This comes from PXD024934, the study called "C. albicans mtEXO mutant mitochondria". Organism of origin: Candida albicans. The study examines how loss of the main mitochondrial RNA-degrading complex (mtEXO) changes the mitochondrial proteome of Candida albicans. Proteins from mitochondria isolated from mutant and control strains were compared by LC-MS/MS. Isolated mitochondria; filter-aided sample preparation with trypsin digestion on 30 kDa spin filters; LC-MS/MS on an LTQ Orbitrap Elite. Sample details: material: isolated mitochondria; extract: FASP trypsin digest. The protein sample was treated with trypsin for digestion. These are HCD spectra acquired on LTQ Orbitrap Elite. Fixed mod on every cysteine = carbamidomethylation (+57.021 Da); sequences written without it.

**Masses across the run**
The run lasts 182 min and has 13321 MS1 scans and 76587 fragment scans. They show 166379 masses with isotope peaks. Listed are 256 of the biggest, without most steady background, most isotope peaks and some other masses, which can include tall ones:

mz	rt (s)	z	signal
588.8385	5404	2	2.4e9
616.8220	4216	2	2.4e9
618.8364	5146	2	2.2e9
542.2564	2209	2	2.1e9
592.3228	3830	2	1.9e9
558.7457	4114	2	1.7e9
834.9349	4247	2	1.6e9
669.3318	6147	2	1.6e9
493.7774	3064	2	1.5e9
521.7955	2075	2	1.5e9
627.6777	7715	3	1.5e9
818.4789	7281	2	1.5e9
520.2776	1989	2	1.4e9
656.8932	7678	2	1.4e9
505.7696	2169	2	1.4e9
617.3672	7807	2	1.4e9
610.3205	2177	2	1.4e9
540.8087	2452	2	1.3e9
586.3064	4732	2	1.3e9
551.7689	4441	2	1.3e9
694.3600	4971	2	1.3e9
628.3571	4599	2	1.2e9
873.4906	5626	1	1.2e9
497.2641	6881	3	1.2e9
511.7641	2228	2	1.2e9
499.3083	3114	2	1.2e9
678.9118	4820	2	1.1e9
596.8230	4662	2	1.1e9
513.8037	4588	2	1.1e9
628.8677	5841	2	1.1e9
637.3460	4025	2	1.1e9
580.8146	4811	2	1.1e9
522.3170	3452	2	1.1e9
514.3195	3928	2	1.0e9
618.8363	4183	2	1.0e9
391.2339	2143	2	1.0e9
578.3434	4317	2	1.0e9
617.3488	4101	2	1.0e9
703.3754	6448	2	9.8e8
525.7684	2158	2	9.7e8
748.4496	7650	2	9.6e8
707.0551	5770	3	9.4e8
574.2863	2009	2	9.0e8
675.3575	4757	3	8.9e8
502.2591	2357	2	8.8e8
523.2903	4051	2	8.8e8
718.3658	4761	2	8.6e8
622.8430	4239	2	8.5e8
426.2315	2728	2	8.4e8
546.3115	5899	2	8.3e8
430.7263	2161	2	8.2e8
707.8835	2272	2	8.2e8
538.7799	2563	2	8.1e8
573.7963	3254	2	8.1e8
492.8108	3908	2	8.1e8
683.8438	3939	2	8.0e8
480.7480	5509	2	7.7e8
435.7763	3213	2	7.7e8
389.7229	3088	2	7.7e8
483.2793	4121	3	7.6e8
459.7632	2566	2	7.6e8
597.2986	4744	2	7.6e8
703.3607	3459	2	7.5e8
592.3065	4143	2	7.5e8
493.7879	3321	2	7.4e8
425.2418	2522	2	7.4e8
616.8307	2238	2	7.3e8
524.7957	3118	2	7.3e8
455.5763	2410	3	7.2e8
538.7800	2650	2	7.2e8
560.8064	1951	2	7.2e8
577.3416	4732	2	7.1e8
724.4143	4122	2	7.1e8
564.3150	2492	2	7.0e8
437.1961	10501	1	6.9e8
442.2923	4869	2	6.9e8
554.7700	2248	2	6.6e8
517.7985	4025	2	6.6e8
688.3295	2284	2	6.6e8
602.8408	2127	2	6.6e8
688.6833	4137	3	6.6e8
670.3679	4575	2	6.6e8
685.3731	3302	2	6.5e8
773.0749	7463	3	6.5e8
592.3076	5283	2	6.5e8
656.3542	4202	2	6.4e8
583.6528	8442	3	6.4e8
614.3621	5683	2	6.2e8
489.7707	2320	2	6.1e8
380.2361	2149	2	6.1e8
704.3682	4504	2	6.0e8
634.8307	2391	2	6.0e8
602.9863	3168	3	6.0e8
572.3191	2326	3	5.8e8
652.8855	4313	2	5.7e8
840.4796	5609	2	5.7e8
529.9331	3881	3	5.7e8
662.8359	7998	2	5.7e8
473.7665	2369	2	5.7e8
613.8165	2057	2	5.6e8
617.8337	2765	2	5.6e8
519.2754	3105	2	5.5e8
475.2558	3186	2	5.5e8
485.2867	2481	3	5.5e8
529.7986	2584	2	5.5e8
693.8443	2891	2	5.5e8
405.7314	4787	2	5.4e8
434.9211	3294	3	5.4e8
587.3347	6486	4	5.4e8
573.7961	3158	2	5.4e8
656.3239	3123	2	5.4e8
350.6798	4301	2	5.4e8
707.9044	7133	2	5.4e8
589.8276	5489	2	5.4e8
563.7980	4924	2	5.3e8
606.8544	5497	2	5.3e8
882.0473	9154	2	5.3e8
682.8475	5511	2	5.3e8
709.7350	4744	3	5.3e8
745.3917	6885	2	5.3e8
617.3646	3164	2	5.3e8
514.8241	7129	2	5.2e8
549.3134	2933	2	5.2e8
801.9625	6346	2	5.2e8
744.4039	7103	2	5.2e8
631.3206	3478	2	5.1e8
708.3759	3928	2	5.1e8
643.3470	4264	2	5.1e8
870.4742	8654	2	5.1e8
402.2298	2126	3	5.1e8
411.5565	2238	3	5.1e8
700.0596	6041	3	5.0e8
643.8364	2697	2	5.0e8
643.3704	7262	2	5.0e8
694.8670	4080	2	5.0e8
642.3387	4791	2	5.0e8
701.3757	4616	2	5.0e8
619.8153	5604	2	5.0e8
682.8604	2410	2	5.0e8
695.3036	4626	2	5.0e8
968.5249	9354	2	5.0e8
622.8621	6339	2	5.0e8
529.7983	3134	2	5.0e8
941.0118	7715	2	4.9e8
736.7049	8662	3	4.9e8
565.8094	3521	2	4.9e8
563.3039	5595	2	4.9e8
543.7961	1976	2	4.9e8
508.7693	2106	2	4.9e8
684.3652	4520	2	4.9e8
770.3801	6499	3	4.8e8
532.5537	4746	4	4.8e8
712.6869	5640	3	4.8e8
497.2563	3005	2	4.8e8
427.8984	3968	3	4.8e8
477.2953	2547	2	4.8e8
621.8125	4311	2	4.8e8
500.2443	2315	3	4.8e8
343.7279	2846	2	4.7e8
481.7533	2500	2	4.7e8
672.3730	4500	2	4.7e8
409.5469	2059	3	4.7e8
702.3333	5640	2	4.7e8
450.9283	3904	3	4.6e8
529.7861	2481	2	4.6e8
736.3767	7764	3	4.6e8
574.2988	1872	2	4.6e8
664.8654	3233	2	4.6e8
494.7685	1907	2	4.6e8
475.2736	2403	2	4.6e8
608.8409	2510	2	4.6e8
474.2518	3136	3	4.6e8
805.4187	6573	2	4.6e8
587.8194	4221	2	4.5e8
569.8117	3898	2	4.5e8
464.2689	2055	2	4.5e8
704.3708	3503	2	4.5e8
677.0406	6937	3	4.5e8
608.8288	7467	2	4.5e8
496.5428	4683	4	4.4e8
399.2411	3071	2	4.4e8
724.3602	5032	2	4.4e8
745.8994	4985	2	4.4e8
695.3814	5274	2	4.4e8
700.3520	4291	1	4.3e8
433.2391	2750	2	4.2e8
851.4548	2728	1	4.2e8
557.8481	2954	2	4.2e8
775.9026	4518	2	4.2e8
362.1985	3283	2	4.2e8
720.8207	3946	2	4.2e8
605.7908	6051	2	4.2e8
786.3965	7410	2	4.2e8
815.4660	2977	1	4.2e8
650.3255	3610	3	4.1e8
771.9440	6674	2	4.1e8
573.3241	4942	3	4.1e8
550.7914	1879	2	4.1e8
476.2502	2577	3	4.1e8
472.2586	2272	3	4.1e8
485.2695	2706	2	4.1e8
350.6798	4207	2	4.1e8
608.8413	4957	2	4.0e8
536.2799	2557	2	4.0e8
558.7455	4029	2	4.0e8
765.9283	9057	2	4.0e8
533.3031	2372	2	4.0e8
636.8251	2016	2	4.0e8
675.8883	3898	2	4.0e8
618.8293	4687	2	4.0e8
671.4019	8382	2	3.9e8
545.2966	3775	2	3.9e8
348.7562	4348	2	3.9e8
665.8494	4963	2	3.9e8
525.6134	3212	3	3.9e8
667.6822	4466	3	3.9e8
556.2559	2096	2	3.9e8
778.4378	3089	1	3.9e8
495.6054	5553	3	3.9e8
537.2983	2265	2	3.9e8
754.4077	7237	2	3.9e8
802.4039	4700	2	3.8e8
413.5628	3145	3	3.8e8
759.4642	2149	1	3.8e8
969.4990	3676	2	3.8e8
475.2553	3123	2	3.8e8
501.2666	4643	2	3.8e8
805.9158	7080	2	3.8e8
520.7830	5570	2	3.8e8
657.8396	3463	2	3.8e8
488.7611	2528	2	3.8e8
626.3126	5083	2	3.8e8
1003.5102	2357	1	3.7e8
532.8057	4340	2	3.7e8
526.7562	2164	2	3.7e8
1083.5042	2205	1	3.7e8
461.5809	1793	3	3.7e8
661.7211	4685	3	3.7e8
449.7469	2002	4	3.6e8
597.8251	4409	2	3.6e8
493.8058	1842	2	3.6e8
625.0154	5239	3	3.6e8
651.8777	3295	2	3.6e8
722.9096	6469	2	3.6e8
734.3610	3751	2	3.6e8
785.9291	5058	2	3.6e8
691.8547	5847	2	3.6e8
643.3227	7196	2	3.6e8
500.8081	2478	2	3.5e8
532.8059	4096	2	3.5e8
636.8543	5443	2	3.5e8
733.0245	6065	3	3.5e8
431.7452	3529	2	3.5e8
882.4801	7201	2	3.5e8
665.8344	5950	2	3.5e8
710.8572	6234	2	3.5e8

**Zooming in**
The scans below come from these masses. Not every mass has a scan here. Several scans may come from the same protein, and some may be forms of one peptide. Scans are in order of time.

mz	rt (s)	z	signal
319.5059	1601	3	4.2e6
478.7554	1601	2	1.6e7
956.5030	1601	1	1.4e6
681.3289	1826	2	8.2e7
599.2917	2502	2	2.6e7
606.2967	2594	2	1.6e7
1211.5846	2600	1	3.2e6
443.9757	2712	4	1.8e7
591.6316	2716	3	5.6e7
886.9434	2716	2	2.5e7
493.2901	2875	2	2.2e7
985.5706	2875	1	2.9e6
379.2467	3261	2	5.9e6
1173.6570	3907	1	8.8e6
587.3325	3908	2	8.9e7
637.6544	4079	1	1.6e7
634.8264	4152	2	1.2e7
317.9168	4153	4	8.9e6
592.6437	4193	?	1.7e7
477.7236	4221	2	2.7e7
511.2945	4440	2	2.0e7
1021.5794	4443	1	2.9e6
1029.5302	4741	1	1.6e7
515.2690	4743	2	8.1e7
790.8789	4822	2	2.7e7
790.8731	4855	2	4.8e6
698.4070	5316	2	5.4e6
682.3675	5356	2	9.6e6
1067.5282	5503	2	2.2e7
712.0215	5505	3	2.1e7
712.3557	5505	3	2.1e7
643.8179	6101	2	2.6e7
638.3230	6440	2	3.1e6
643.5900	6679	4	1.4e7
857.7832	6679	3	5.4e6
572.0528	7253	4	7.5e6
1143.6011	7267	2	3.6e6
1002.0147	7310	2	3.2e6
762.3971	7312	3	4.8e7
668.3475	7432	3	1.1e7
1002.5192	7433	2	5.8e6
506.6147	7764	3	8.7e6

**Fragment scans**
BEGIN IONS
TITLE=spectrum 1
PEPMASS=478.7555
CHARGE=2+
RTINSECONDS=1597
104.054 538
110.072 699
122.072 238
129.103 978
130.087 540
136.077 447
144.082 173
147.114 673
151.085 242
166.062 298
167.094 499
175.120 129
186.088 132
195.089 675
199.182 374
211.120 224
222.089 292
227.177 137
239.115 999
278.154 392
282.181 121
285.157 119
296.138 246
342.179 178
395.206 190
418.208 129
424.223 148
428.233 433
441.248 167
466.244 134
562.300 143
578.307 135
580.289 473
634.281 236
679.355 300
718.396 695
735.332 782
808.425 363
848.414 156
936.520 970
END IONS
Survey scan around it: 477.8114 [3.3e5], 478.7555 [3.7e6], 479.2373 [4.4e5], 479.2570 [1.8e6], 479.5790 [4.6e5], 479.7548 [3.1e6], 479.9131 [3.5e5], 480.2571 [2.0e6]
Ions assigned: 239.115 = b2, 129.103 = y1-H2O, 110.072 = immonium H, 718.396 = y7, 195.089 = HG internal, 147.114 = y1, 130.087 = y1-NH3, 104.054 = immonium M, 167.094 = HG-CO internal, 580.289 = b6, 428.233 = y8 2+, 278.154 = y2, 679.355 = b7, 296.138 = b3, 211.120 = a2, 395.206 = b4, 342.179 = GVAN internal, 562.300 = y5, 466.244 = b5, 186.088 = AN internal, 285.157 = VAN internal
Hits: {"THGVANVMK": "near certain"}
Source protein: Lanosterol 14-alpha demethylase (ERG11, P10613)

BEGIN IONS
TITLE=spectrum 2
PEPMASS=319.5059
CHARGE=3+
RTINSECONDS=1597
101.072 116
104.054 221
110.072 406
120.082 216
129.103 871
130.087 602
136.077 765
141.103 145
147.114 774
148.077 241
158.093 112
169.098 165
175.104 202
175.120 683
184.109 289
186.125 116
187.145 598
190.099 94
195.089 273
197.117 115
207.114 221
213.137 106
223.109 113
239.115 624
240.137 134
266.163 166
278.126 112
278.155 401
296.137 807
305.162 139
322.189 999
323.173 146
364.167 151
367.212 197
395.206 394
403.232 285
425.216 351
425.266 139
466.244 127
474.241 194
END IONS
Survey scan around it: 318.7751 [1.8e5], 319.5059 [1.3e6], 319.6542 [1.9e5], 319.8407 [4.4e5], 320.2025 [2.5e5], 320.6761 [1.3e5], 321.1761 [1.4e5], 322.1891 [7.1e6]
The same neutral mass as scan 1, in a different charge state and at about the same time. Shared peaks include that scan's b2, b3, b4, b5, y1 and y2.
Ions assigned: 129.103 = y1-H2O, 296.137 = b3, 147.114 = y1, 239.115 = b2, 130.087 = y1-NH3, 110.072 = immonium H, 278.155 = y2, 395.206 = b4, 104.054 = immonium M, 367.212 = a4, 474.241 = y4-NH3, 240.137 = y7 3+, 466.244 = b5, 278.126 = b3-H2O
Hits: {"THGVANVMK": "near certain"}
Source protein: Lanosterol 14-alpha demethylase (ERG11, P10613)

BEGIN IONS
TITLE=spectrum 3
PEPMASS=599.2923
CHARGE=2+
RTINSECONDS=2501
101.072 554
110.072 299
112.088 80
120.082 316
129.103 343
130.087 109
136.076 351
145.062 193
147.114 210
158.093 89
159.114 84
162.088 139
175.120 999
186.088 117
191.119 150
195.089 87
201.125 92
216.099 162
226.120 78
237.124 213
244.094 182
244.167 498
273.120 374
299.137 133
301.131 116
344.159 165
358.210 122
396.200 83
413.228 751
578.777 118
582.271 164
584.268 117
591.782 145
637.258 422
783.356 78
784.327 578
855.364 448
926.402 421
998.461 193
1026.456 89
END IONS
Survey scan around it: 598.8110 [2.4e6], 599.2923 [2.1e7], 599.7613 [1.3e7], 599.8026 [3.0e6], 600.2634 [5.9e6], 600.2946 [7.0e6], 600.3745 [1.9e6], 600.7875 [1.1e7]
Ions assigned: 136.076 = immonium Y, 129.103 = y1-H2O, 147.114 = y1, 130.087 = y1-NH3, 201.125 = b2, 783.356 = y7
Hits: {"LSDVSAEDAYK": "very likely"}
Source protein: Lanosterol 14-alpha demethylase (ERG11, P10613)
Likely interfering peptide: SGQAAFGNMCR, 2+, precursor 599.76. Ions: 145.062 = b2, 175.120 = y1, 273.120 = b3, 344.159 = b4, 637.258 = y5, 784.327 = y6, 855.364 = y7, 926.402 = y8

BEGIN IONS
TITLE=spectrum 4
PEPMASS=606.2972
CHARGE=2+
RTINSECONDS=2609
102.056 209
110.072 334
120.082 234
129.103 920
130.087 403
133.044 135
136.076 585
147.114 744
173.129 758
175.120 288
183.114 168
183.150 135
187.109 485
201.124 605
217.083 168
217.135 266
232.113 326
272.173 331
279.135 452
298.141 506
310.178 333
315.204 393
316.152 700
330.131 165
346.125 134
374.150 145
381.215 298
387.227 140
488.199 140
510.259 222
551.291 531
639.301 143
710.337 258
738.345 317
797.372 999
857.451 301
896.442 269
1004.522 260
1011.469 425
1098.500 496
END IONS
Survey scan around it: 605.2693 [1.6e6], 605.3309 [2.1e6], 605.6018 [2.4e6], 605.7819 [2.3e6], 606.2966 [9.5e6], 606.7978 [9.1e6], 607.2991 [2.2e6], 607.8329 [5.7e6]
Ions assigned: 797.372 = y7, 129.103 = y1-H2O, 173.129 = a2, 147.114 = y1, 316.152 = b3, 201.124 = b2, 136.076 = immonium Y, 298.141 = b3-H2O, 1098.500 = y10, 187.109 = VS internal, 1011.469 = y9, 130.087 = y1-NH3, 310.178 = y2, 381.215 = y3, 896.442 = y8, 710.337 = y6, 510.259 = y4, 102.056 = immonium E, 183.114 = b2-H2O, 330.131 = AEE internal, 639.301 = y5
Hits: {"LSDVSAEEAYK": "near certain"}
Source protein: a variant or close relative of Lanosterol 14-alpha demethylase (ERG11, P10613)

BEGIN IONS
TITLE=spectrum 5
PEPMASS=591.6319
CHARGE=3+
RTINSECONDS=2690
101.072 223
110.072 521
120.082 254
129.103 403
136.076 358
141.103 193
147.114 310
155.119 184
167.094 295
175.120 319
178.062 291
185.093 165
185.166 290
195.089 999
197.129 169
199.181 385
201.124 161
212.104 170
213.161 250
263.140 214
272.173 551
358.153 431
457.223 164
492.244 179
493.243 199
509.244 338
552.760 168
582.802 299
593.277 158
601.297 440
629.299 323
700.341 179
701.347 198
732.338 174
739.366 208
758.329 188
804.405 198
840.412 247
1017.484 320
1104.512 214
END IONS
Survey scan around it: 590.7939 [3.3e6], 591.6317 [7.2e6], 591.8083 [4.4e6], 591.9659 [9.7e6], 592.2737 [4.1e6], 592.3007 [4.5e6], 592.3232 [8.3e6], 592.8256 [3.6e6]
Ions assigned: 195.089 = b2, 110.072 = immonium H, 358.153 = b3, 136.076 = immonium Y, 509.244 = y9 2+, 629.299 = y5, 1017.484 = y9, 175.120 = y1, 167.094 = a2, 185.166 = VL-CO internal, 213.161 = VL internal, 263.140 = YV internal, 1104.512 = y10, 492.244 = y4, 700.341 = y6, 552.760 = y10 2+, 185.093 = SP internal, 457.223 = b4
Hits: {"GHYVLVSPGYAHTSER": "near certain"}
Source protein: Lanosterol 14-alpha demethylase (ERG11, P10613)

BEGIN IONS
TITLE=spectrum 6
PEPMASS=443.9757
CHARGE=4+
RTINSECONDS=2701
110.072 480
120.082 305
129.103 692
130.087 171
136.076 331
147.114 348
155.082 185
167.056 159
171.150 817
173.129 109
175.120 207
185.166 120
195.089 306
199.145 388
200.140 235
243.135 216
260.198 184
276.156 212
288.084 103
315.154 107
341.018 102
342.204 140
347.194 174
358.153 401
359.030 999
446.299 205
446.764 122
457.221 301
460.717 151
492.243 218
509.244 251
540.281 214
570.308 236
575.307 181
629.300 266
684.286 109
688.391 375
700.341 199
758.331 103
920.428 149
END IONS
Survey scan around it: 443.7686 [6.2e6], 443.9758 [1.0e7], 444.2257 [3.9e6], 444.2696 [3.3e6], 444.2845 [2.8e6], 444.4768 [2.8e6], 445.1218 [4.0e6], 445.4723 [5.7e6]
Same neutral mass as scan 5, in a different charge state and at about the same time. The peaks in common include that scan's b2, b3, b4, y1, y4, y5, y6 and y9 2+.
Ions assigned: 110.072 = immonium H, 358.153 = b3, 136.076 = immonium Y, 195.089 = b2, 457.221 = b4, 629.300 = y5, 509.244 = y9 2+, 570.308 = b5, 492.243 = y4, 175.120 = y1, 700.341 = y6, 460.717 = y8 2+, 920.428 = y8, 315.154 = y5 2+
Hits: {"GHYVLVSPGYAHTSER": "near certain"}
Source protein: Lanosterol 14-alpha demethylase (ERG11, P10613)

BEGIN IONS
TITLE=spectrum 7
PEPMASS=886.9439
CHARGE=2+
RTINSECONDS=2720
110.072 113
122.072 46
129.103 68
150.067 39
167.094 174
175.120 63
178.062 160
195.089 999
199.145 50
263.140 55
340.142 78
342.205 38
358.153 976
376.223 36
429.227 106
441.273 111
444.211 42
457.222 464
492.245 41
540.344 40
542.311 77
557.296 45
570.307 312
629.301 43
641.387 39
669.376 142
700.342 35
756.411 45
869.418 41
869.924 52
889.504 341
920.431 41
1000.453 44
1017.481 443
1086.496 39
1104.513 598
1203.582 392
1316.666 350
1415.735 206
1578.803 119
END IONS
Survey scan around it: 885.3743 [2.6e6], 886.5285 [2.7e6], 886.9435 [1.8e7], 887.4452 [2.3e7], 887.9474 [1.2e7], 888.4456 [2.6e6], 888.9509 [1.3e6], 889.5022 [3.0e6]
The same neutral mass as scan 6, in a different charge state and at about the same time. Recurring here: that scan's b3, b4, b5, y1, y4, y5, y6 and y8.
Ions assigned: 195.089 = b2, 358.153 = b3, 1104.513 = y10, 457.222 = b4, 1017.481 = y9, 1203.582 = y11, 1316.666 = y12, 570.307 = b5, 1415.735 = y13, 167.094 = a2, 669.376 = b6, 1578.803 = y14, 110.072 = immonium H, 429.227 = a4, 340.142 = b3-H2O, 542.311 = a5, 175.120 = y1, 263.140 = YV internal, 756.411 = b7, 1000.453 = y9-NH3, 629.301 = y5, 492.245 = y4, 920.431 = y8, 1086.496 = y10-H2O, 376.223 = YVL internal, 700.342 = y6
Hits: {"GHYVLVSPGYAHTSER": "near certain"}
Source protein: Lanosterol 14-alpha demethylase (ERG11, P10613)

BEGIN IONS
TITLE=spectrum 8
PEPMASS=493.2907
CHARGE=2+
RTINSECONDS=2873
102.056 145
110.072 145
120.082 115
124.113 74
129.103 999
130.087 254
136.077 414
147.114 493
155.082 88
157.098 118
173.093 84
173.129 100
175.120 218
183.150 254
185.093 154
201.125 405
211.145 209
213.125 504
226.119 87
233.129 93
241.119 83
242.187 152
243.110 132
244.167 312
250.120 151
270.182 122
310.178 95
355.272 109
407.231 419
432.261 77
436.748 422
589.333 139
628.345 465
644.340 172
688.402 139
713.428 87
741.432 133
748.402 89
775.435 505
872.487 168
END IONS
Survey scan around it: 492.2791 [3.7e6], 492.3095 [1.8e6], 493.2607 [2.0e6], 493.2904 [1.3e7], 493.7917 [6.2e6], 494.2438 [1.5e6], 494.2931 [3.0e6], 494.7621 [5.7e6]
Ions assigned: 129.103 = y1-H2O, 775.435 = y7, 147.114 = y1, 436.748 = y8 2+, 183.150 = a2, 130.087 = y1-NH3, 211.145 = b2, 872.487 = y8, 242.187 = y2-H2O, 589.333 = y5, 688.402 = y6, 270.182 = a3
Hits: {"LPSVNNTIK": "near certain"}
Source protein: Lanosterol 14-alpha demethylase (ERG11, P10613)

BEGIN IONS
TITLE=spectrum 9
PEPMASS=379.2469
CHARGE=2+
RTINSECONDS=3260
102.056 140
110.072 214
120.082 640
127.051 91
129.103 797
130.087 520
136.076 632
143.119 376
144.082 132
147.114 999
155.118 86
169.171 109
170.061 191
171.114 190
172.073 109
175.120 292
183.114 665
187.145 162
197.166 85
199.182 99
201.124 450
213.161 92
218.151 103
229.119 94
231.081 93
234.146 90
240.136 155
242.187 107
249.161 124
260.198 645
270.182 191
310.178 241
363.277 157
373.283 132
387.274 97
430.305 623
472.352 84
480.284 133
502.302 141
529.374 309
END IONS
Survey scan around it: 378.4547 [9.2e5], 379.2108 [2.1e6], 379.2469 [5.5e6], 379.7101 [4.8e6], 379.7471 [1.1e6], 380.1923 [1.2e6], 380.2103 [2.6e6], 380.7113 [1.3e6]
Ions assigned: 147.114 = y1, 129.103 = y1-H2O, 260.198 = y2, 430.305 = y4, 130.087 = y1-NH3, 201.124 = a2, 143.119 = GL-CO internal, 529.374 = y5, 310.178 = b3-H2O, 270.182 = VGL internal, 171.114 = GL internal, 102.056 = a1, 480.284 = b5-H2O, 373.283 = y3, 242.187 = y2-H2O, 229.119 = b2
Hits: {"EVVGLLK": "very likely"}
Source protein: a variant or close relative of Lanosterol 14-alpha demethylase (ERG11, P10613)

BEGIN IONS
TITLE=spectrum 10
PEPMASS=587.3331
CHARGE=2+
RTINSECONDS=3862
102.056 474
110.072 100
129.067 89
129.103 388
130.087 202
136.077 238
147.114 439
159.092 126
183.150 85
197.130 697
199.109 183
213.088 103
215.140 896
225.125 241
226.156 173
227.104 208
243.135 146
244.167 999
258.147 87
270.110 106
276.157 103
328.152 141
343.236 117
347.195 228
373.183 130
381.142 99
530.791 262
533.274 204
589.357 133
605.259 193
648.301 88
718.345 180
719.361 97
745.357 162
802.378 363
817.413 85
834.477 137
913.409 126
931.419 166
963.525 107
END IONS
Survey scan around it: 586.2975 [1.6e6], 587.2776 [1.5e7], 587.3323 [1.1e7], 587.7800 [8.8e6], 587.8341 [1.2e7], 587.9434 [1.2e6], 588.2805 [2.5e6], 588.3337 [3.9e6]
Ions assigned: 244.167 = y2, 102.056 = immonium E, 147.114 = y1, 129.103 = y1-H2O, 530.791 = y9 2+, 136.077 = immonium Y, 130.087 = y1-NH3, 605.259 = PETNY internal, 718.345 = b6, 226.156 = y2-H2O, 328.152 = PET internal, 834.477 = y7, 343.236 = y3, 963.525 = y8, 183.150 = a2
Hits: {"IPETNYIVPK": "near certain"}
Source protein: Lanosterol 14-alpha demethylase (ERG11, P10613)

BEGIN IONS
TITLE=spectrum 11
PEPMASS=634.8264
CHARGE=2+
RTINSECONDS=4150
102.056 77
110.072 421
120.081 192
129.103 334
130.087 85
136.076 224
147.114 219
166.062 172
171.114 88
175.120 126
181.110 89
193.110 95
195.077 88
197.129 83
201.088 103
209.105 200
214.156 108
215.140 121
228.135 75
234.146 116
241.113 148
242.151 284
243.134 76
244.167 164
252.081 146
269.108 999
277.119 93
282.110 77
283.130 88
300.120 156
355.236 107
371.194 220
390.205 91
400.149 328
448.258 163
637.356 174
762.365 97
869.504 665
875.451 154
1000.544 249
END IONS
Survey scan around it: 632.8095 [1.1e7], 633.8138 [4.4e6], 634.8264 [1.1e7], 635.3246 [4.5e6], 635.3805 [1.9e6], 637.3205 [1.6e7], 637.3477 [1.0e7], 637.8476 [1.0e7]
Ions assigned: 269.108 = b2, 869.504 = y7, 110.072 = immonium H, 400.149 = b3, 1000.544 = y8, 120.081 = immonium F, 241.113 = a2, 175.120 = y1
Hits: {"MHMPLHSIFR": "very likely"}
Source protein: Lanosterol 14-alpha demethylase (ERG11, P10613)

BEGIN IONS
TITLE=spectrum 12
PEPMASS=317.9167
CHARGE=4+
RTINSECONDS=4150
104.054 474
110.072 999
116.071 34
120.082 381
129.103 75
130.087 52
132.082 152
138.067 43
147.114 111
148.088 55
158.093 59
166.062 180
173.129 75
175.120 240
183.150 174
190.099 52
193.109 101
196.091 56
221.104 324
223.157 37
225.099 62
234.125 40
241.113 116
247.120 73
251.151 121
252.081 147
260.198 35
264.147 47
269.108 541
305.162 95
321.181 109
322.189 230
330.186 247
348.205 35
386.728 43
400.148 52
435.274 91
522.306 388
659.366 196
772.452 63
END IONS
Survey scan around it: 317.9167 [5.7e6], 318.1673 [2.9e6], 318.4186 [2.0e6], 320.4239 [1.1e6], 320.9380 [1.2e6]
Same neutral mass as scan 11, in a different charge state and at about the same time. Shared peaks include scan 11's b2, b3 and y1.
Ions assigned: 110.072 = immonium H, 269.108 = b2, 104.054 = immonium M, 522.306 = y4, 120.082 = immonium F, 330.186 = y5 2+, 175.120 = y1, 322.189 = y2, 659.366 = y5, 251.151 = LH internal, 241.113 = a2, 321.181 = y5-H2O 2+, 305.162 = y2-NH3, 435.274 = y3, 772.452 = y6, 225.099 = HS internal, 158.093 = y1-NH3, 400.148 = b3, 386.728 = y6 2+, 223.157 = LH-CO internal, 348.205 = PLH internal
Hits: {"MHMPLHSIFR": "near certain"}
Source protein: Lanosterol 14-alpha demethylase (ERG11, P10613)

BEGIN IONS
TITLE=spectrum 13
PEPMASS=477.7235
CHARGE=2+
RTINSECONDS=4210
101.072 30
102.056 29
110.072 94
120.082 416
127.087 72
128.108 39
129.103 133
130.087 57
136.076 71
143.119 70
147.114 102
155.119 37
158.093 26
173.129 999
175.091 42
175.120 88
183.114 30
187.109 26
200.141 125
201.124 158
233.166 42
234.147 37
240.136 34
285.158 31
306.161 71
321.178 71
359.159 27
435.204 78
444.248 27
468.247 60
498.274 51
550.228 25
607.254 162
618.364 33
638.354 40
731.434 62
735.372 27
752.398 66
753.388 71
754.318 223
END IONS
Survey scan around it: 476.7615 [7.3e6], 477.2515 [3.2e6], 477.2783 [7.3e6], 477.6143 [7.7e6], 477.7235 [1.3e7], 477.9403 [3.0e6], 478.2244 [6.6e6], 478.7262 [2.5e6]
Ions assigned: 173.129 = a2, 120.082 = immonium F, 754.318 = y6, 607.254 = y5, 201.124 = b2, 175.120 = y1, 435.204 = y3, 306.161 = y2, 183.114 = b2-H2O, 102.056 = immonium E, 158.093 = y1-NH3, 550.228 = y4
Hits: {"SLFGDEMR": "near certain"}
Source protein: Lanosterol 14-alpha demethylase (ERG11, P10613)

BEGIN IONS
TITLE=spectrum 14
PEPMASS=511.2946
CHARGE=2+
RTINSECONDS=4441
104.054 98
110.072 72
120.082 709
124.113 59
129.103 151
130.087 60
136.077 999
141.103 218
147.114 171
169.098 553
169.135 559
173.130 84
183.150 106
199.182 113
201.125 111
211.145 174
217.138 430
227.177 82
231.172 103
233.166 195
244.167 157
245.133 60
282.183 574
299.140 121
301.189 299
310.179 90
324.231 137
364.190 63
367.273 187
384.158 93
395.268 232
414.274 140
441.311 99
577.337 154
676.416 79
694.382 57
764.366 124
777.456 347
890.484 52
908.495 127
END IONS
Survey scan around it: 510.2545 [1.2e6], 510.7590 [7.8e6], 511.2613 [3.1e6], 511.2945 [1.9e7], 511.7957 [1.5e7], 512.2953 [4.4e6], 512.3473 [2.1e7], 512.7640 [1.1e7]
Ions assigned: 136.077 = immonium Y, 217.138 = a2, 777.456 = y7, 301.189 = y3, 147.114 = y1, 244.167 = y2, 577.337 = y5, 129.103 = y1-H2O, 414.274 = y4, 908.495 = y8, 104.054 = immonium M, 364.190 = TVY internal, 130.087 = y1-NH3, 245.133 = b2, 890.484 = y8-H2O
Hits: {"IMTVYLGPK": "near certain"}
Source protein: Lanosterol 14-alpha demethylase (ERG11, P10613)

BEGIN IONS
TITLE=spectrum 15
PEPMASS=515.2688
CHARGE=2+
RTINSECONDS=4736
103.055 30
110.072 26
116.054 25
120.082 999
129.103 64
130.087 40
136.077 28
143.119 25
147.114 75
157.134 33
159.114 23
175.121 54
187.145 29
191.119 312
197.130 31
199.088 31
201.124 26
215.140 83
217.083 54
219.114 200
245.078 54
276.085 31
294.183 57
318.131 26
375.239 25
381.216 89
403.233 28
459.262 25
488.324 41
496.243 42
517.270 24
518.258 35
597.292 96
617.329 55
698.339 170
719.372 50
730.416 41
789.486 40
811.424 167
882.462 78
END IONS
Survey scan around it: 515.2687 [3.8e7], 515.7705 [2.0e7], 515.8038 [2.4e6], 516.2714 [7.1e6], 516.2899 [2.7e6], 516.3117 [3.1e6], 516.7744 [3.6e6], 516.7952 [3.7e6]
Ions assigned: 120.082 = immonium F, 191.119 = a2, 219.114 = b2, 698.339 = y6, 811.424 = y7, 597.292 = y5, 381.216 = y3, 215.140 = LT internal, 882.462 = y8, 147.114 = y1, 129.103 = y1-H2O, 294.183 = y2, 217.083 = TD internal, 496.243 = y4, 130.087 = y1-NH3, 197.130 = LT-H2O internal, 187.145 = LT-CO internal, 318.131 = TTD internal
Hits: {"FALTTDSFK": "near certain"}
Source protein: Lanosterol 14-alpha demethylase (ERG11, P10613)

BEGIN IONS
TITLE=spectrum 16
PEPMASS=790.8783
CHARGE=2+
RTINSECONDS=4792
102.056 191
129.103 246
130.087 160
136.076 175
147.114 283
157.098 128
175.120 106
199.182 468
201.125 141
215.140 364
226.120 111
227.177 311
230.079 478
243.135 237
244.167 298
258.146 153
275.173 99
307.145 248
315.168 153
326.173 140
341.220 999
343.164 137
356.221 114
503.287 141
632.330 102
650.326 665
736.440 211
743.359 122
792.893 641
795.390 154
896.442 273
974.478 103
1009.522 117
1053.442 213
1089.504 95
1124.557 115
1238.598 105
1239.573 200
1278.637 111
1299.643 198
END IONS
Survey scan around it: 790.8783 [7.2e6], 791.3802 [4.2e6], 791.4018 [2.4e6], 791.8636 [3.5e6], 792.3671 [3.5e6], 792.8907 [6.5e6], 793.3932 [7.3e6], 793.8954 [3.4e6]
Ions assigned: 230.079 = b3, 147.114 = y1, 896.442 = y7, 129.103 = y1-H2O, 102.056 = immonium E, 136.076 = immonium Y, 130.087 = y1-NH3, 795.390 = y6, 258.146 = y2-NH3, 315.168 = a4, 503.287 = y4, 343.164 = b4, 1009.522 = y8, 1124.557 = y9, 1238.598 = y10, 632.330 = y5, 275.173 = y2
Hits: {"GGDLNDLTYEDLQK": "near certain"}
Source protein: Lanosterol 14-alpha demethylase (ERG11, P10613)

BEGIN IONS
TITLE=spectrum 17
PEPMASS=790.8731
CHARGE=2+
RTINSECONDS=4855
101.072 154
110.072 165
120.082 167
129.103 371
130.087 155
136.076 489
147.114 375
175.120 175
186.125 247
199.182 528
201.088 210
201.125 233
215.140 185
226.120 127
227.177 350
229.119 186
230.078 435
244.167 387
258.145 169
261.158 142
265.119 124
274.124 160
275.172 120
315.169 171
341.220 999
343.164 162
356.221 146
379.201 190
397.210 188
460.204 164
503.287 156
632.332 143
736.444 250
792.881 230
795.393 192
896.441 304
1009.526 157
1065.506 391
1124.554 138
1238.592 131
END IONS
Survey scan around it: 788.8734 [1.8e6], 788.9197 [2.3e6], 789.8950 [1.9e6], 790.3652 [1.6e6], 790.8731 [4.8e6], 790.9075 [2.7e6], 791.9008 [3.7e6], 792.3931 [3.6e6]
Same precursor as scan 16. Shared peaks include that scan's y2, y4, y5, y6, y7, y8, y9 and y10.
Ions assigned: 136.076 = immonium Y, 230.078 = b3, 147.114 = y1, 129.103 = y1-H2O, 896.441 = y7, 795.393 = y6, 315.169 = a4, 258.145 = y2-NH3, 343.164 = b4, 1009.526 = y8, 503.287 = y4, 130.087 = y1-NH3, 101.072 = immonium Q, 632.332 = y5, 1124.554 = y9, 1238.592 = y10, 275.172 = y2
Hits: {"GGDLNDLTYEDLQK": "very likely"}
Source protein: Lanosterol 14-alpha demethylase (ERG11, P10613)

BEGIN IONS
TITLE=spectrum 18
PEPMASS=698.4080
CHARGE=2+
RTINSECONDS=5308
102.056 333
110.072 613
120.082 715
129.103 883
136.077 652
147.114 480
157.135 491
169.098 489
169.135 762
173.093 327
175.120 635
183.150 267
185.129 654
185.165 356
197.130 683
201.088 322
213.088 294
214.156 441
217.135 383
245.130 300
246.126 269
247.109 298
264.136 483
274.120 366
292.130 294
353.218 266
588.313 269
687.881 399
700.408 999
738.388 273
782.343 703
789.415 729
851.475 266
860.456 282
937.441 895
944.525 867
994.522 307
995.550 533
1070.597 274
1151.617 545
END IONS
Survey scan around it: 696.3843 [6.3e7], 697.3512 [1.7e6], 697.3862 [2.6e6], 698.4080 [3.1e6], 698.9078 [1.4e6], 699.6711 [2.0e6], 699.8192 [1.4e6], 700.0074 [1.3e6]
Ions assigned: 700.408 = y8, 129.103 = y1-H2O, 944.525 = y10, 120.082 = immonium F, 185.129 = b2, 157.135 = a2, 147.114 = y1, 353.218 = b4
Hits: {"AIAPVPFPAGAASVK": "very likely"}
Source protein: PAN2-PAN3 deadenylation complex catalytic subunit PAN2 (PAN2, Q5APK0)

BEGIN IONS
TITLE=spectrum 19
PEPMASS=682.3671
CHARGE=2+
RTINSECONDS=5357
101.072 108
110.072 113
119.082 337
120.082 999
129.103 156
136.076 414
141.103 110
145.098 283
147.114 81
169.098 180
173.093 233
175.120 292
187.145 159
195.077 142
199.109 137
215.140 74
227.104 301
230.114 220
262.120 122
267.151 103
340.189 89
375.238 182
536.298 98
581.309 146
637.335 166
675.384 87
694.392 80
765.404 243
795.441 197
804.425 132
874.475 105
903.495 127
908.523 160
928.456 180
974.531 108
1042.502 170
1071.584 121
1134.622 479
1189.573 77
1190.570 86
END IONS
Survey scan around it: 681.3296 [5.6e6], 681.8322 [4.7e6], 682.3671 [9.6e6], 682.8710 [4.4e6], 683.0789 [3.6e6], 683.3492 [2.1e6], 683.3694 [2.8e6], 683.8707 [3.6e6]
Ions assigned: 120.082 = immonium F, 1134.622 = y10, 175.120 = y1, 230.114 = b2, 795.441 = y7, 908.523 = y8, 581.309 = y5, 101.072 = immonium Q, 340.189 = PEI internal, 694.392 = y6
Hits: {"TQPEITIFTASR": "near certain"}
Source protein: Lanosterol 14-alpha demethylase (ERG11, P10613)
Likely interfering peptide: TAFNYQFDSIR, 2+, precursor 681.33. Ions: 173.093 = b2, 375.238 = y3, 637.335 = y5, 928.456 = y7, 1042.502 = y8, 1189.573 = y9

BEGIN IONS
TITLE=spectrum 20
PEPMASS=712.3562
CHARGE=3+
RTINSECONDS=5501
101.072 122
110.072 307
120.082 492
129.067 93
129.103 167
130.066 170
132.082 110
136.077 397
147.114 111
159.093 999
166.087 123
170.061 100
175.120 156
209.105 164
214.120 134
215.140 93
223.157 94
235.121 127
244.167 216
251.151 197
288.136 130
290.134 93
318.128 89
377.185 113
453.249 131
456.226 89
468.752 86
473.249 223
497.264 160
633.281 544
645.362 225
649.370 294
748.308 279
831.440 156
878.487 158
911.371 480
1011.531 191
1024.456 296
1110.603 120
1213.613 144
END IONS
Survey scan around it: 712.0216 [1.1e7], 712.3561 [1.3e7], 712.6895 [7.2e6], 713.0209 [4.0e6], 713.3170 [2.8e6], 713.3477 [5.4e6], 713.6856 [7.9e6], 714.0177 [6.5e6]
Ions assigned: 633.281 = y5, 120.082 = immonium F, 911.371 = y7, 136.077 = immonium Y, 110.072 = immonium H, 1024.456 = y8, 649.370 = b6, 748.308 = y6, 473.249 = y4, 251.151 = b2, 1011.531 = b10, 497.264 = b10-H2O 2+, 175.120 = y1, 453.249 = b4, 1110.603 = b11, 223.157 = a2, 215.140 = LT internal, 456.226 = y4-NH3, 468.752 = b9-H2O 2+
Hits: {"HLTTPVFGTGVIYDCPNSR selected as M+1": "near certain"}
Source protein: a variant or close relative of Lanosterol 14-alpha demethylase (ERG11, P10613)

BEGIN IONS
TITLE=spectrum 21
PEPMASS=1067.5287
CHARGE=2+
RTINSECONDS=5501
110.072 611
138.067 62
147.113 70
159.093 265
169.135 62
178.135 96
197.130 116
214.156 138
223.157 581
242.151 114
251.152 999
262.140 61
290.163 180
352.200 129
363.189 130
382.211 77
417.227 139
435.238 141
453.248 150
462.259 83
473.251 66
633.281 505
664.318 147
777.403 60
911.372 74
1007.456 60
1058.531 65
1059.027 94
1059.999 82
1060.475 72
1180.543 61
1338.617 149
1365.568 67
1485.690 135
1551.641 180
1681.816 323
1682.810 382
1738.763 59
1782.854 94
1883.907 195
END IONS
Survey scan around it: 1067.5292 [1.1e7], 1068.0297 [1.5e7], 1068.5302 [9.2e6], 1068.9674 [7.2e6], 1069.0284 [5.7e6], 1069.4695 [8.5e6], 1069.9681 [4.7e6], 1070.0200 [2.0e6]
Ions assigned: 251.152 = b2, 110.072 = immonium H, 223.157 = a2, 633.281 = y5, 1682.810 = y15 13C, 1681.816 = y15, 1883.907 = y17, 453.248 = b4, 1338.617 = y12, 435.238 = b4-H2O, 1485.690 = y13, 352.200 = b3, 197.130 = PV internal, 1782.854 = y16, 1059.027 = parent-H2O 2+ 13C, 911.372 = y7, 473.251 = y4, 1058.531 = parent-H2O 2+, 169.135 = PV-CO internal, 1180.543 = y10
Hits: {"HLTTPVFGTGVIYDCPNSR": "near certain"}
Source protein: a variant or close relative of Lanosterol 14-alpha demethylase (ERG11, P10613)

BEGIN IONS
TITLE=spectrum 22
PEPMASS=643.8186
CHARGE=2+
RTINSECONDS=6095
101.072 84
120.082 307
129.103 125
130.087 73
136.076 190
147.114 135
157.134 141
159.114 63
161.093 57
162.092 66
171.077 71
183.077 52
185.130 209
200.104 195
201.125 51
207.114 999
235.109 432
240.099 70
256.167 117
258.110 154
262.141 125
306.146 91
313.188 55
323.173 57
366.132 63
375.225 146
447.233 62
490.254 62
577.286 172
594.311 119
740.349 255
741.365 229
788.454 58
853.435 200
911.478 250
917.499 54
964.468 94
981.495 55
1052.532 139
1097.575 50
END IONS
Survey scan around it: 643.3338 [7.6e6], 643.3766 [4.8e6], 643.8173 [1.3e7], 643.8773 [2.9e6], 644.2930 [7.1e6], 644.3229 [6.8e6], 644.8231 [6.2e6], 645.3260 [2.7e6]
Ions assigned: 207.114 = a2, 235.109 = b2, 120.082 = immonium F, 740.349 = y6, 853.435 = y7, 200.104 = AQ internal, 136.076 = immonium Y, 577.286 = y5, 375.225 = y3, 1052.532 = y9, 147.114 = y1, 129.103 = y1-H2O, 262.141 = y2, 964.468 = y8-NH3, 306.146 = b3, 101.072 = immonium Q, 130.087 = y1-NH3, 366.132 = YSD internal, 490.254 = y4, 313.188 = AQL internal, 981.495 = y8
Hits: {"SFAQLYSDLDK": "near certain"}
Source protein: Lanosterol 14-alpha demethylase (ERG11, P10613)

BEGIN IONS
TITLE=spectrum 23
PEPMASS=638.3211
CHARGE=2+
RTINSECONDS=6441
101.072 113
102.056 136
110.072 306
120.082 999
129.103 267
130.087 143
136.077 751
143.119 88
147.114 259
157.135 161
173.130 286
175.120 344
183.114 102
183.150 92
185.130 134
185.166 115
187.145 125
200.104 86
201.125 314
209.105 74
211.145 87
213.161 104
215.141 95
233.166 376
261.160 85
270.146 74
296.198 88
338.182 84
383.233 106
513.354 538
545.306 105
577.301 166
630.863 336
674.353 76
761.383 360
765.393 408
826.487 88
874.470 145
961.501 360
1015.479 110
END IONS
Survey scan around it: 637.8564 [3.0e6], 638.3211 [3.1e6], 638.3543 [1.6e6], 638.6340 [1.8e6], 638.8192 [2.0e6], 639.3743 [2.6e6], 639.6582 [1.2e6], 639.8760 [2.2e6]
Ions assigned: none made
Hits: unassigned

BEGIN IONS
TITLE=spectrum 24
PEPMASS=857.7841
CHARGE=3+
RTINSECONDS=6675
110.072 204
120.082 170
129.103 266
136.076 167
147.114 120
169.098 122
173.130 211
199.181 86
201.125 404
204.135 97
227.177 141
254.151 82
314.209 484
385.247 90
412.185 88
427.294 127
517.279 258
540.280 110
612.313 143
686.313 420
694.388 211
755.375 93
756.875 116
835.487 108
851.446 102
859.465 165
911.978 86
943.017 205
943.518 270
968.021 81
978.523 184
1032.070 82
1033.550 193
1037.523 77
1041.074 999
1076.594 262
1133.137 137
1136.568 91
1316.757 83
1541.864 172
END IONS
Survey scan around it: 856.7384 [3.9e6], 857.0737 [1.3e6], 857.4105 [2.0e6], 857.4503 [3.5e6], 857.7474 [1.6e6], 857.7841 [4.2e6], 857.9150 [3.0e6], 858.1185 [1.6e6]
Ions assigned: 686.313 = b6, 943.518 = y16 2+ 13C, 129.103 = y1-H2O, 943.017 = y16 2+, 110.072 = immonium H, 136.076 = immonium Y, 147.114 = y1, 851.446 = parent-H2O 3+, 755.375 = b13 2+, 911.978 = b16 2+
Hits: {"ERGDIDPNRDLIDSLLIHSTYK selected as M+1": "toss-up"}
Source protein: Lanosterol 14-alpha demethylase (ERG11, P10613), if the peptide is right

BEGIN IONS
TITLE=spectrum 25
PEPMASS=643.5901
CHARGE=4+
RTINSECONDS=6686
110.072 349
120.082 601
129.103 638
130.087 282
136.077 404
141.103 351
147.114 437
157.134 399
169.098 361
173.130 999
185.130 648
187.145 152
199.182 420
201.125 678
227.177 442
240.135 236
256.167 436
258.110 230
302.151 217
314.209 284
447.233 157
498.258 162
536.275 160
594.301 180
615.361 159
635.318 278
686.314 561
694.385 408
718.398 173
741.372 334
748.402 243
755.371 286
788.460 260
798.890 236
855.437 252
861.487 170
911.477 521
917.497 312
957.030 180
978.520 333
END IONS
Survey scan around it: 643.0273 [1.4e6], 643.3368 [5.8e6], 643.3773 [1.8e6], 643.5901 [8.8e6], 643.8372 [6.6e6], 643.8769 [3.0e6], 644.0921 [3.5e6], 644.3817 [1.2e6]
Ions assigned: 129.103 = y1-H2O, 686.314 = b6, 147.114 = y1, 136.077 = immonium Y, 110.072 = immonium H, 755.371 = b13 2+, 314.209 = SLL internal, 130.087 = y1-NH3, 635.318 = y5, 855.437 = b15 2+, 748.402 = y6, 798.890 = b14 2+, 861.487 = y7, 498.258 = y4
Hits: {"ERGDIDPNRDLIDSLLIHSTYK selected as M+1": "very likely"}
Source protein: Lanosterol 14-alpha demethylase (ERG11, P10613)

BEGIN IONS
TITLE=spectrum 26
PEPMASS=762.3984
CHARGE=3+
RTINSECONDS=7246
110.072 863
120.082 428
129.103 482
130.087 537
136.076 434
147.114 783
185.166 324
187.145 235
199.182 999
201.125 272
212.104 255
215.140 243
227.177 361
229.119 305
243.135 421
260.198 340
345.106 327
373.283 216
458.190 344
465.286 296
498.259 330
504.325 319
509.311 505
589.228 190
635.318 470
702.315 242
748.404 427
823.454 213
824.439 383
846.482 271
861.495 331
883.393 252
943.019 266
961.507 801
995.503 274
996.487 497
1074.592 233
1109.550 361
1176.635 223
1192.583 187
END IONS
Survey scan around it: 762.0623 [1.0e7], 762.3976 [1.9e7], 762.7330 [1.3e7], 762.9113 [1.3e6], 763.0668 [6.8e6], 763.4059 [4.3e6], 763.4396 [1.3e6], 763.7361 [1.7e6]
Ions assigned: 110.072 = immonium H, 147.114 = y1, 130.087 = y1-NH3, 996.487 = b9, 129.103 = y1-H2O, 635.318 = y5, 136.076 = immonium Y, 748.404 = y6, 861.495 = y7, 498.259 = y4, 943.019 = y16 2+, 883.393 = b8, 1176.635 = y10
Hits: {"GDIDPNRDLIDSLLIHSTYK": "very likely"}
Source protein: Lanosterol 14-alpha demethylase (ERG11, P10613)

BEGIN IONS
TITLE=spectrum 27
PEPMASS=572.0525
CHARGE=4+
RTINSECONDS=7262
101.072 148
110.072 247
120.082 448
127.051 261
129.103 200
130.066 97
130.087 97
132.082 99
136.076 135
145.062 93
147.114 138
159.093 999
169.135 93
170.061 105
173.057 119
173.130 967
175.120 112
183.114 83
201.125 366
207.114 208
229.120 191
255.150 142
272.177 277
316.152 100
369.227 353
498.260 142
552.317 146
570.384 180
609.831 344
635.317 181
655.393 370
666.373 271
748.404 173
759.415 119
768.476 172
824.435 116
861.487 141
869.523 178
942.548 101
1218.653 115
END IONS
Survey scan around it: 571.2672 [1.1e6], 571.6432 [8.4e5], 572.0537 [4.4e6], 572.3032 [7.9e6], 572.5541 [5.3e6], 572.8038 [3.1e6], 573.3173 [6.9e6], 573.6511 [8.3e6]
The same neutral mass as scan 26, in a different charge state and at about the same time. Recurring here: scan 26's y1, y4, y5, y6 and y7.
Ions assigned: 110.072 = immonium H, 129.103 = y1-H2O, 635.317 = y5, 748.404 = y6, 498.260 = y4, 861.487 = y7, 147.114 = y1, 136.076 = immonium Y, 173.057 = b2, 759.415 = y13 2+, 130.087 = y1-NH3, 145.062 = a2
Hits: {"GDIDPNRDLIDSLLIHSTYK": "very likely"}
Source protein: Lanosterol 14-alpha demethylase (ERG11, P10613)

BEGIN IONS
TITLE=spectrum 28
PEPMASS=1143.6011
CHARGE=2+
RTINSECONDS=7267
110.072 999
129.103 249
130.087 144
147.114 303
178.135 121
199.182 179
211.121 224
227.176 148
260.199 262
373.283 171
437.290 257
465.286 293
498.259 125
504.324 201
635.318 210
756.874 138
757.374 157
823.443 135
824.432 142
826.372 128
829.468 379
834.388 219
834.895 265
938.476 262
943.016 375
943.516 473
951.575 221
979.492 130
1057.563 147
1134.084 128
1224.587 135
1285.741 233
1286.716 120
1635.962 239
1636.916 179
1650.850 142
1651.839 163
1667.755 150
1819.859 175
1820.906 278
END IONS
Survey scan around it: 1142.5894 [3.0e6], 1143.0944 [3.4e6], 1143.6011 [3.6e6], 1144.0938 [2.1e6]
Ions assigned: 110.072 = immonium H, 943.516 = y16 2+ 13C, 943.016 = y16 2+, 147.114 = y1, 129.103 = y1-H2O, 635.318 = y5, 130.087 = y1-NH3, 1224.587 = b11, 1134.084 = parent-H2O 2+, 498.259 = y4
Hits: {"GDIDPNRDLIDSLLIHSTYK selected as M+1": "very likely"}
Source protein: Lanosterol 14-alpha demethylase (ERG11, P10613)

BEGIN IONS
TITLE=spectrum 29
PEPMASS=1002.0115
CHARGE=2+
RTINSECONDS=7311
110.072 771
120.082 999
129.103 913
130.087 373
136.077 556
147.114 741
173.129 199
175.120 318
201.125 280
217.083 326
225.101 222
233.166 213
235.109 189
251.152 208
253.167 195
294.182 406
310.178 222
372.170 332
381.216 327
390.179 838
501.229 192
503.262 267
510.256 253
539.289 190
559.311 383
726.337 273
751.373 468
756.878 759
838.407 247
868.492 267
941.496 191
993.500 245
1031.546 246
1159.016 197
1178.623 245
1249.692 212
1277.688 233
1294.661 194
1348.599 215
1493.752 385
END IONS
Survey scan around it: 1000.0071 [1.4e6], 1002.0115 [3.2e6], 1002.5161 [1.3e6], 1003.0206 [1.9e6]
Ions assigned: 120.082 = immonium F, 129.103 = y1-H2O, 147.114 = y1, 136.077 = immonium Y, 294.182 = y2, 1493.752 = b12, 130.087 = y1-NH3, 381.216 = y3, 217.083 = TD internal, 201.125 = VT internal, 726.337 = y6, 868.492 = b7, 510.256 = y4, 1031.546 = b8, 1178.623 = b9, 993.500 = parent-NH3 2+, 1277.688 = b10, 1249.692 = a10, 173.129 = VT-CO internal, 253.167 = b2-NH3, 235.109 = SF internal
Hits: {"IREEILNYFVTDESFK": "near certain"}
Source protein: Lanosterol 14-alpha demethylase (ERG11, P10613)

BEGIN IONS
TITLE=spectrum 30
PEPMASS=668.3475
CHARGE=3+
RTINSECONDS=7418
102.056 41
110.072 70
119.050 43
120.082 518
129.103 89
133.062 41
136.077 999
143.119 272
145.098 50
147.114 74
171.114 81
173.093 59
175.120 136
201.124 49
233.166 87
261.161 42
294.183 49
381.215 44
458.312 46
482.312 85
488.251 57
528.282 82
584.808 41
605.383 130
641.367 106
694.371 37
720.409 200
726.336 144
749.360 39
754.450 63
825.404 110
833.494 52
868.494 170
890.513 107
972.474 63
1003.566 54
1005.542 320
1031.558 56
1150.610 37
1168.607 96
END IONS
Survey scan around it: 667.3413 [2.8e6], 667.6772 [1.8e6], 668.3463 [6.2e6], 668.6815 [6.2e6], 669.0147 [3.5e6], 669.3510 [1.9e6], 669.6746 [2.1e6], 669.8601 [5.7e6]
The same neutral mass as scan 29, at another charge, but 2 min later. The peaks in common include that scan's b7, b8, y1, y2, y3 and y6.
Ions assigned: 136.077 = immonium Y, 120.082 = immonium F, 868.494 = b7, 726.336 = y6, 825.404 = y7, 641.367 = b5, 129.103 = y1-H2O, 528.282 = b4, 147.114 = y1, 754.450 = b6, 972.474 = y8, 1031.558 = b8, 1003.566 = a8, 201.124 = VT internal, 294.183 = y2, 381.215 = y3, 102.056 = immonium E
Hits: {"IREEILNYFVTDESFK": "near certain"}
Source protein: Lanosterol 14-alpha demethylase (ERG11, P10613)

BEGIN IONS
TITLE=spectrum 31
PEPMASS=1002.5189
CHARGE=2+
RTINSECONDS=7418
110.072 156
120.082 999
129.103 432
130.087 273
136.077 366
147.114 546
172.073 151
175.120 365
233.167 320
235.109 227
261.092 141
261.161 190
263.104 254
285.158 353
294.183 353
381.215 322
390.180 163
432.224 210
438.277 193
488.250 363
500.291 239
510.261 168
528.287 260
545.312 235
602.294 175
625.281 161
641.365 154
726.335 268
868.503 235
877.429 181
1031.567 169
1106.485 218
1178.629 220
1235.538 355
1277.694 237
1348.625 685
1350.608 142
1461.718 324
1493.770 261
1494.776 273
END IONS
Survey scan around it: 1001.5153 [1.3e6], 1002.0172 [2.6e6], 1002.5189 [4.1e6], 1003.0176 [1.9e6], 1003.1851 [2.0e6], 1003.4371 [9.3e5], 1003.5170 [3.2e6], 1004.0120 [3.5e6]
Ions assigned: 120.082 = immonium F, 147.114 = y1, 129.103 = y1-H2O, 136.077 = immonium Y, 294.183 = y2, 381.215 = y3, 1494.776 = b12 13C, 130.087 = y1-NH3, 726.335 = y6, 1493.770 = b12, 528.287 = b4, 1277.694 = b10, 868.503 = b7, 235.109 = SF internal, 1178.629 = b9, 1031.567 = b8, 510.261 = y4, 625.281 = y5, 641.365 = b5
Hits: {"IREEILNYFVTDESFK selected as M+1": "near certain"}
Source protein: Lanosterol 14-alpha demethylase (ERG11, P10613)

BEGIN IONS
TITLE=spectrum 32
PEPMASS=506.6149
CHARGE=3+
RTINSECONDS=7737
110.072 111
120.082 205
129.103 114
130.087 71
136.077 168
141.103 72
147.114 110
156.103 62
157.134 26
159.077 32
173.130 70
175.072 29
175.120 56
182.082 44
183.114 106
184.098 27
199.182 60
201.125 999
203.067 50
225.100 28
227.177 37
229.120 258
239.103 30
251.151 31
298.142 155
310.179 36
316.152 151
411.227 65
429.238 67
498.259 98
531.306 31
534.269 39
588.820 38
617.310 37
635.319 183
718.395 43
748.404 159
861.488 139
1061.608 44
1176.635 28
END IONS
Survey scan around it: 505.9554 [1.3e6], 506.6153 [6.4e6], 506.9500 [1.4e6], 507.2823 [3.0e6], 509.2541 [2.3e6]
Compared with scan 26, this peptide measures about 767.35 Da lighter. The peaks in common include that scan's y1, y4, y5, y6, y7 and y10.
Ions assigned: 201.125 = a2, 229.120 = b2, 635.319 = y5, 136.077 = immonium Y, 748.404 = y6, 298.142 = IDS-H2O internal, 316.152 = IDS internal, 861.488 = y7, 129.103 = y1-H2O, 110.072 = immonium H, 147.114 = y1, 498.259 = y4, 130.087 = y1-NH3, 429.238 = LIDS internal, 411.227 = y3, 199.182 = LI-CO internal, 203.067 = DS internal, 1061.608 = y9, 588.820 = y10 2+, 617.310 = y5-H2O, 227.177 = LI internal, 310.179 = y2, 531.306 = y9 2+, 251.151 = IH internal, 175.072 = DS-CO internal, 225.100 = HS internal, 1176.635 = y10
Hits: {"DLIDSLLIHSTYK": "near certain"}
Source protein: Lanosterol 14-alpha demethylase (ERG11, P10613)

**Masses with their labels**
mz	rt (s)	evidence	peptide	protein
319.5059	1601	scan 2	THGVANVMK	ERG11
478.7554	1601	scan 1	THGVANVMK	ERG11
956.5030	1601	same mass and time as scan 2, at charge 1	THGVANVMK	ERG11
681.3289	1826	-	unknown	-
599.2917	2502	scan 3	LSDVSAEDAYK	ERG11
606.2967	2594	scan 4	LSDVSAEEAYK	a variant or close relative of ERG11
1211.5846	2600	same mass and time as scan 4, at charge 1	LSDVSAEEAYK	a variant or close relative of ERG11
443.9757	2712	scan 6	GHYVLVSPGYAHTSER	ERG11
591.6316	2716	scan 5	GHYVLVSPGYAHTSER	ERG11
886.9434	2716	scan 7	GHYVLVSPGYAHTSER	ERG11
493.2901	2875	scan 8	LPSVNNTIK	ERG11
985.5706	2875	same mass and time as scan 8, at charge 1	LPSVNNTIK	ERG11
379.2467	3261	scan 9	EVVGLLK	a variant or close relative of ERG11
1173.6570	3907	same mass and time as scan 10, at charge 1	IPETNYIVPK	ERG11
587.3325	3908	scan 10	IPETNYIVPK	ERG11
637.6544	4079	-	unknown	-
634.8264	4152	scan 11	MHMPLHSIFR	ERG11
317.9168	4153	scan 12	MHMPLHSIFR	ERG11
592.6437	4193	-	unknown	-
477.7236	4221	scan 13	SLFGDEMR	ERG11
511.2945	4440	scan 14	IMTVYLGPK	ERG11
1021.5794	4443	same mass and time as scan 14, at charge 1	IMTVYLGPK	ERG11
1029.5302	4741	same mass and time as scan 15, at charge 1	FALTTDSFK	ERG11
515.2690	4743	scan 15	FALTTDSFK	ERG11
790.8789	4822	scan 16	GGDLNDLTYEDLQK	ERG11
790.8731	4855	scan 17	GGDLNDLTYEDLQK	ERG11
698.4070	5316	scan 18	AIAPVPFPAGAASVK	PAN2
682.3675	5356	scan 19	TQPEITIFTASR	ERG11
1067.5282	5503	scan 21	HLTTPVFGTGVIYDCPNSR	a variant or close relative of ERG11
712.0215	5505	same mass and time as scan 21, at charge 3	HLTTPVFGTGVIYDCPNSR	a variant or close relative of ERG11
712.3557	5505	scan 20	HLTTPVFGTGVIYDCPNSR selected as M+1	a variant or close relative of ERG11
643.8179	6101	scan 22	SFAQLYSDLDK	ERG11
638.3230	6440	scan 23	unknown	-
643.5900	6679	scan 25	ERGDIDPNRDLIDSLLIHSTYK selected as M+1	ERG11
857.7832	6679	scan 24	ERGDIDPNRDLIDSLLIHSTYK selected as M+1 (uncertain)	ERG11, if the peptide is right
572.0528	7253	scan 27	GDIDPNRDLIDSLLIHSTYK	ERG11
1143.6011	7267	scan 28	GDIDPNRDLIDSLLIHSTYK selected as M+1	ERG11
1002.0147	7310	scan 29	IREEILNYFVTDESFK	ERG11
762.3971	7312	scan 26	GDIDPNRDLIDSLLIHSTYK	ERG11
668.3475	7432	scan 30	IREEILNYFVTDESFK	ERG11
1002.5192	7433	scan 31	IREEILNYFVTDESFK selected as M+1	ERG11
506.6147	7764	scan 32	DLIDSLLIHSTYK	ERG11

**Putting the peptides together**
- Scans 1, 2, 3, 4, 5, 6, 7, 8, 9, 10, 11, 12, 13, 14, 15, 16, 17, 19, 20, 21, 22, 25, 26, 27, 28, 29, 30, 31 and 32: 19 peptides of Lanosterol 14-alpha demethylase (ERG11, P10613) or of its close relatives. Scan 24 may belong here too.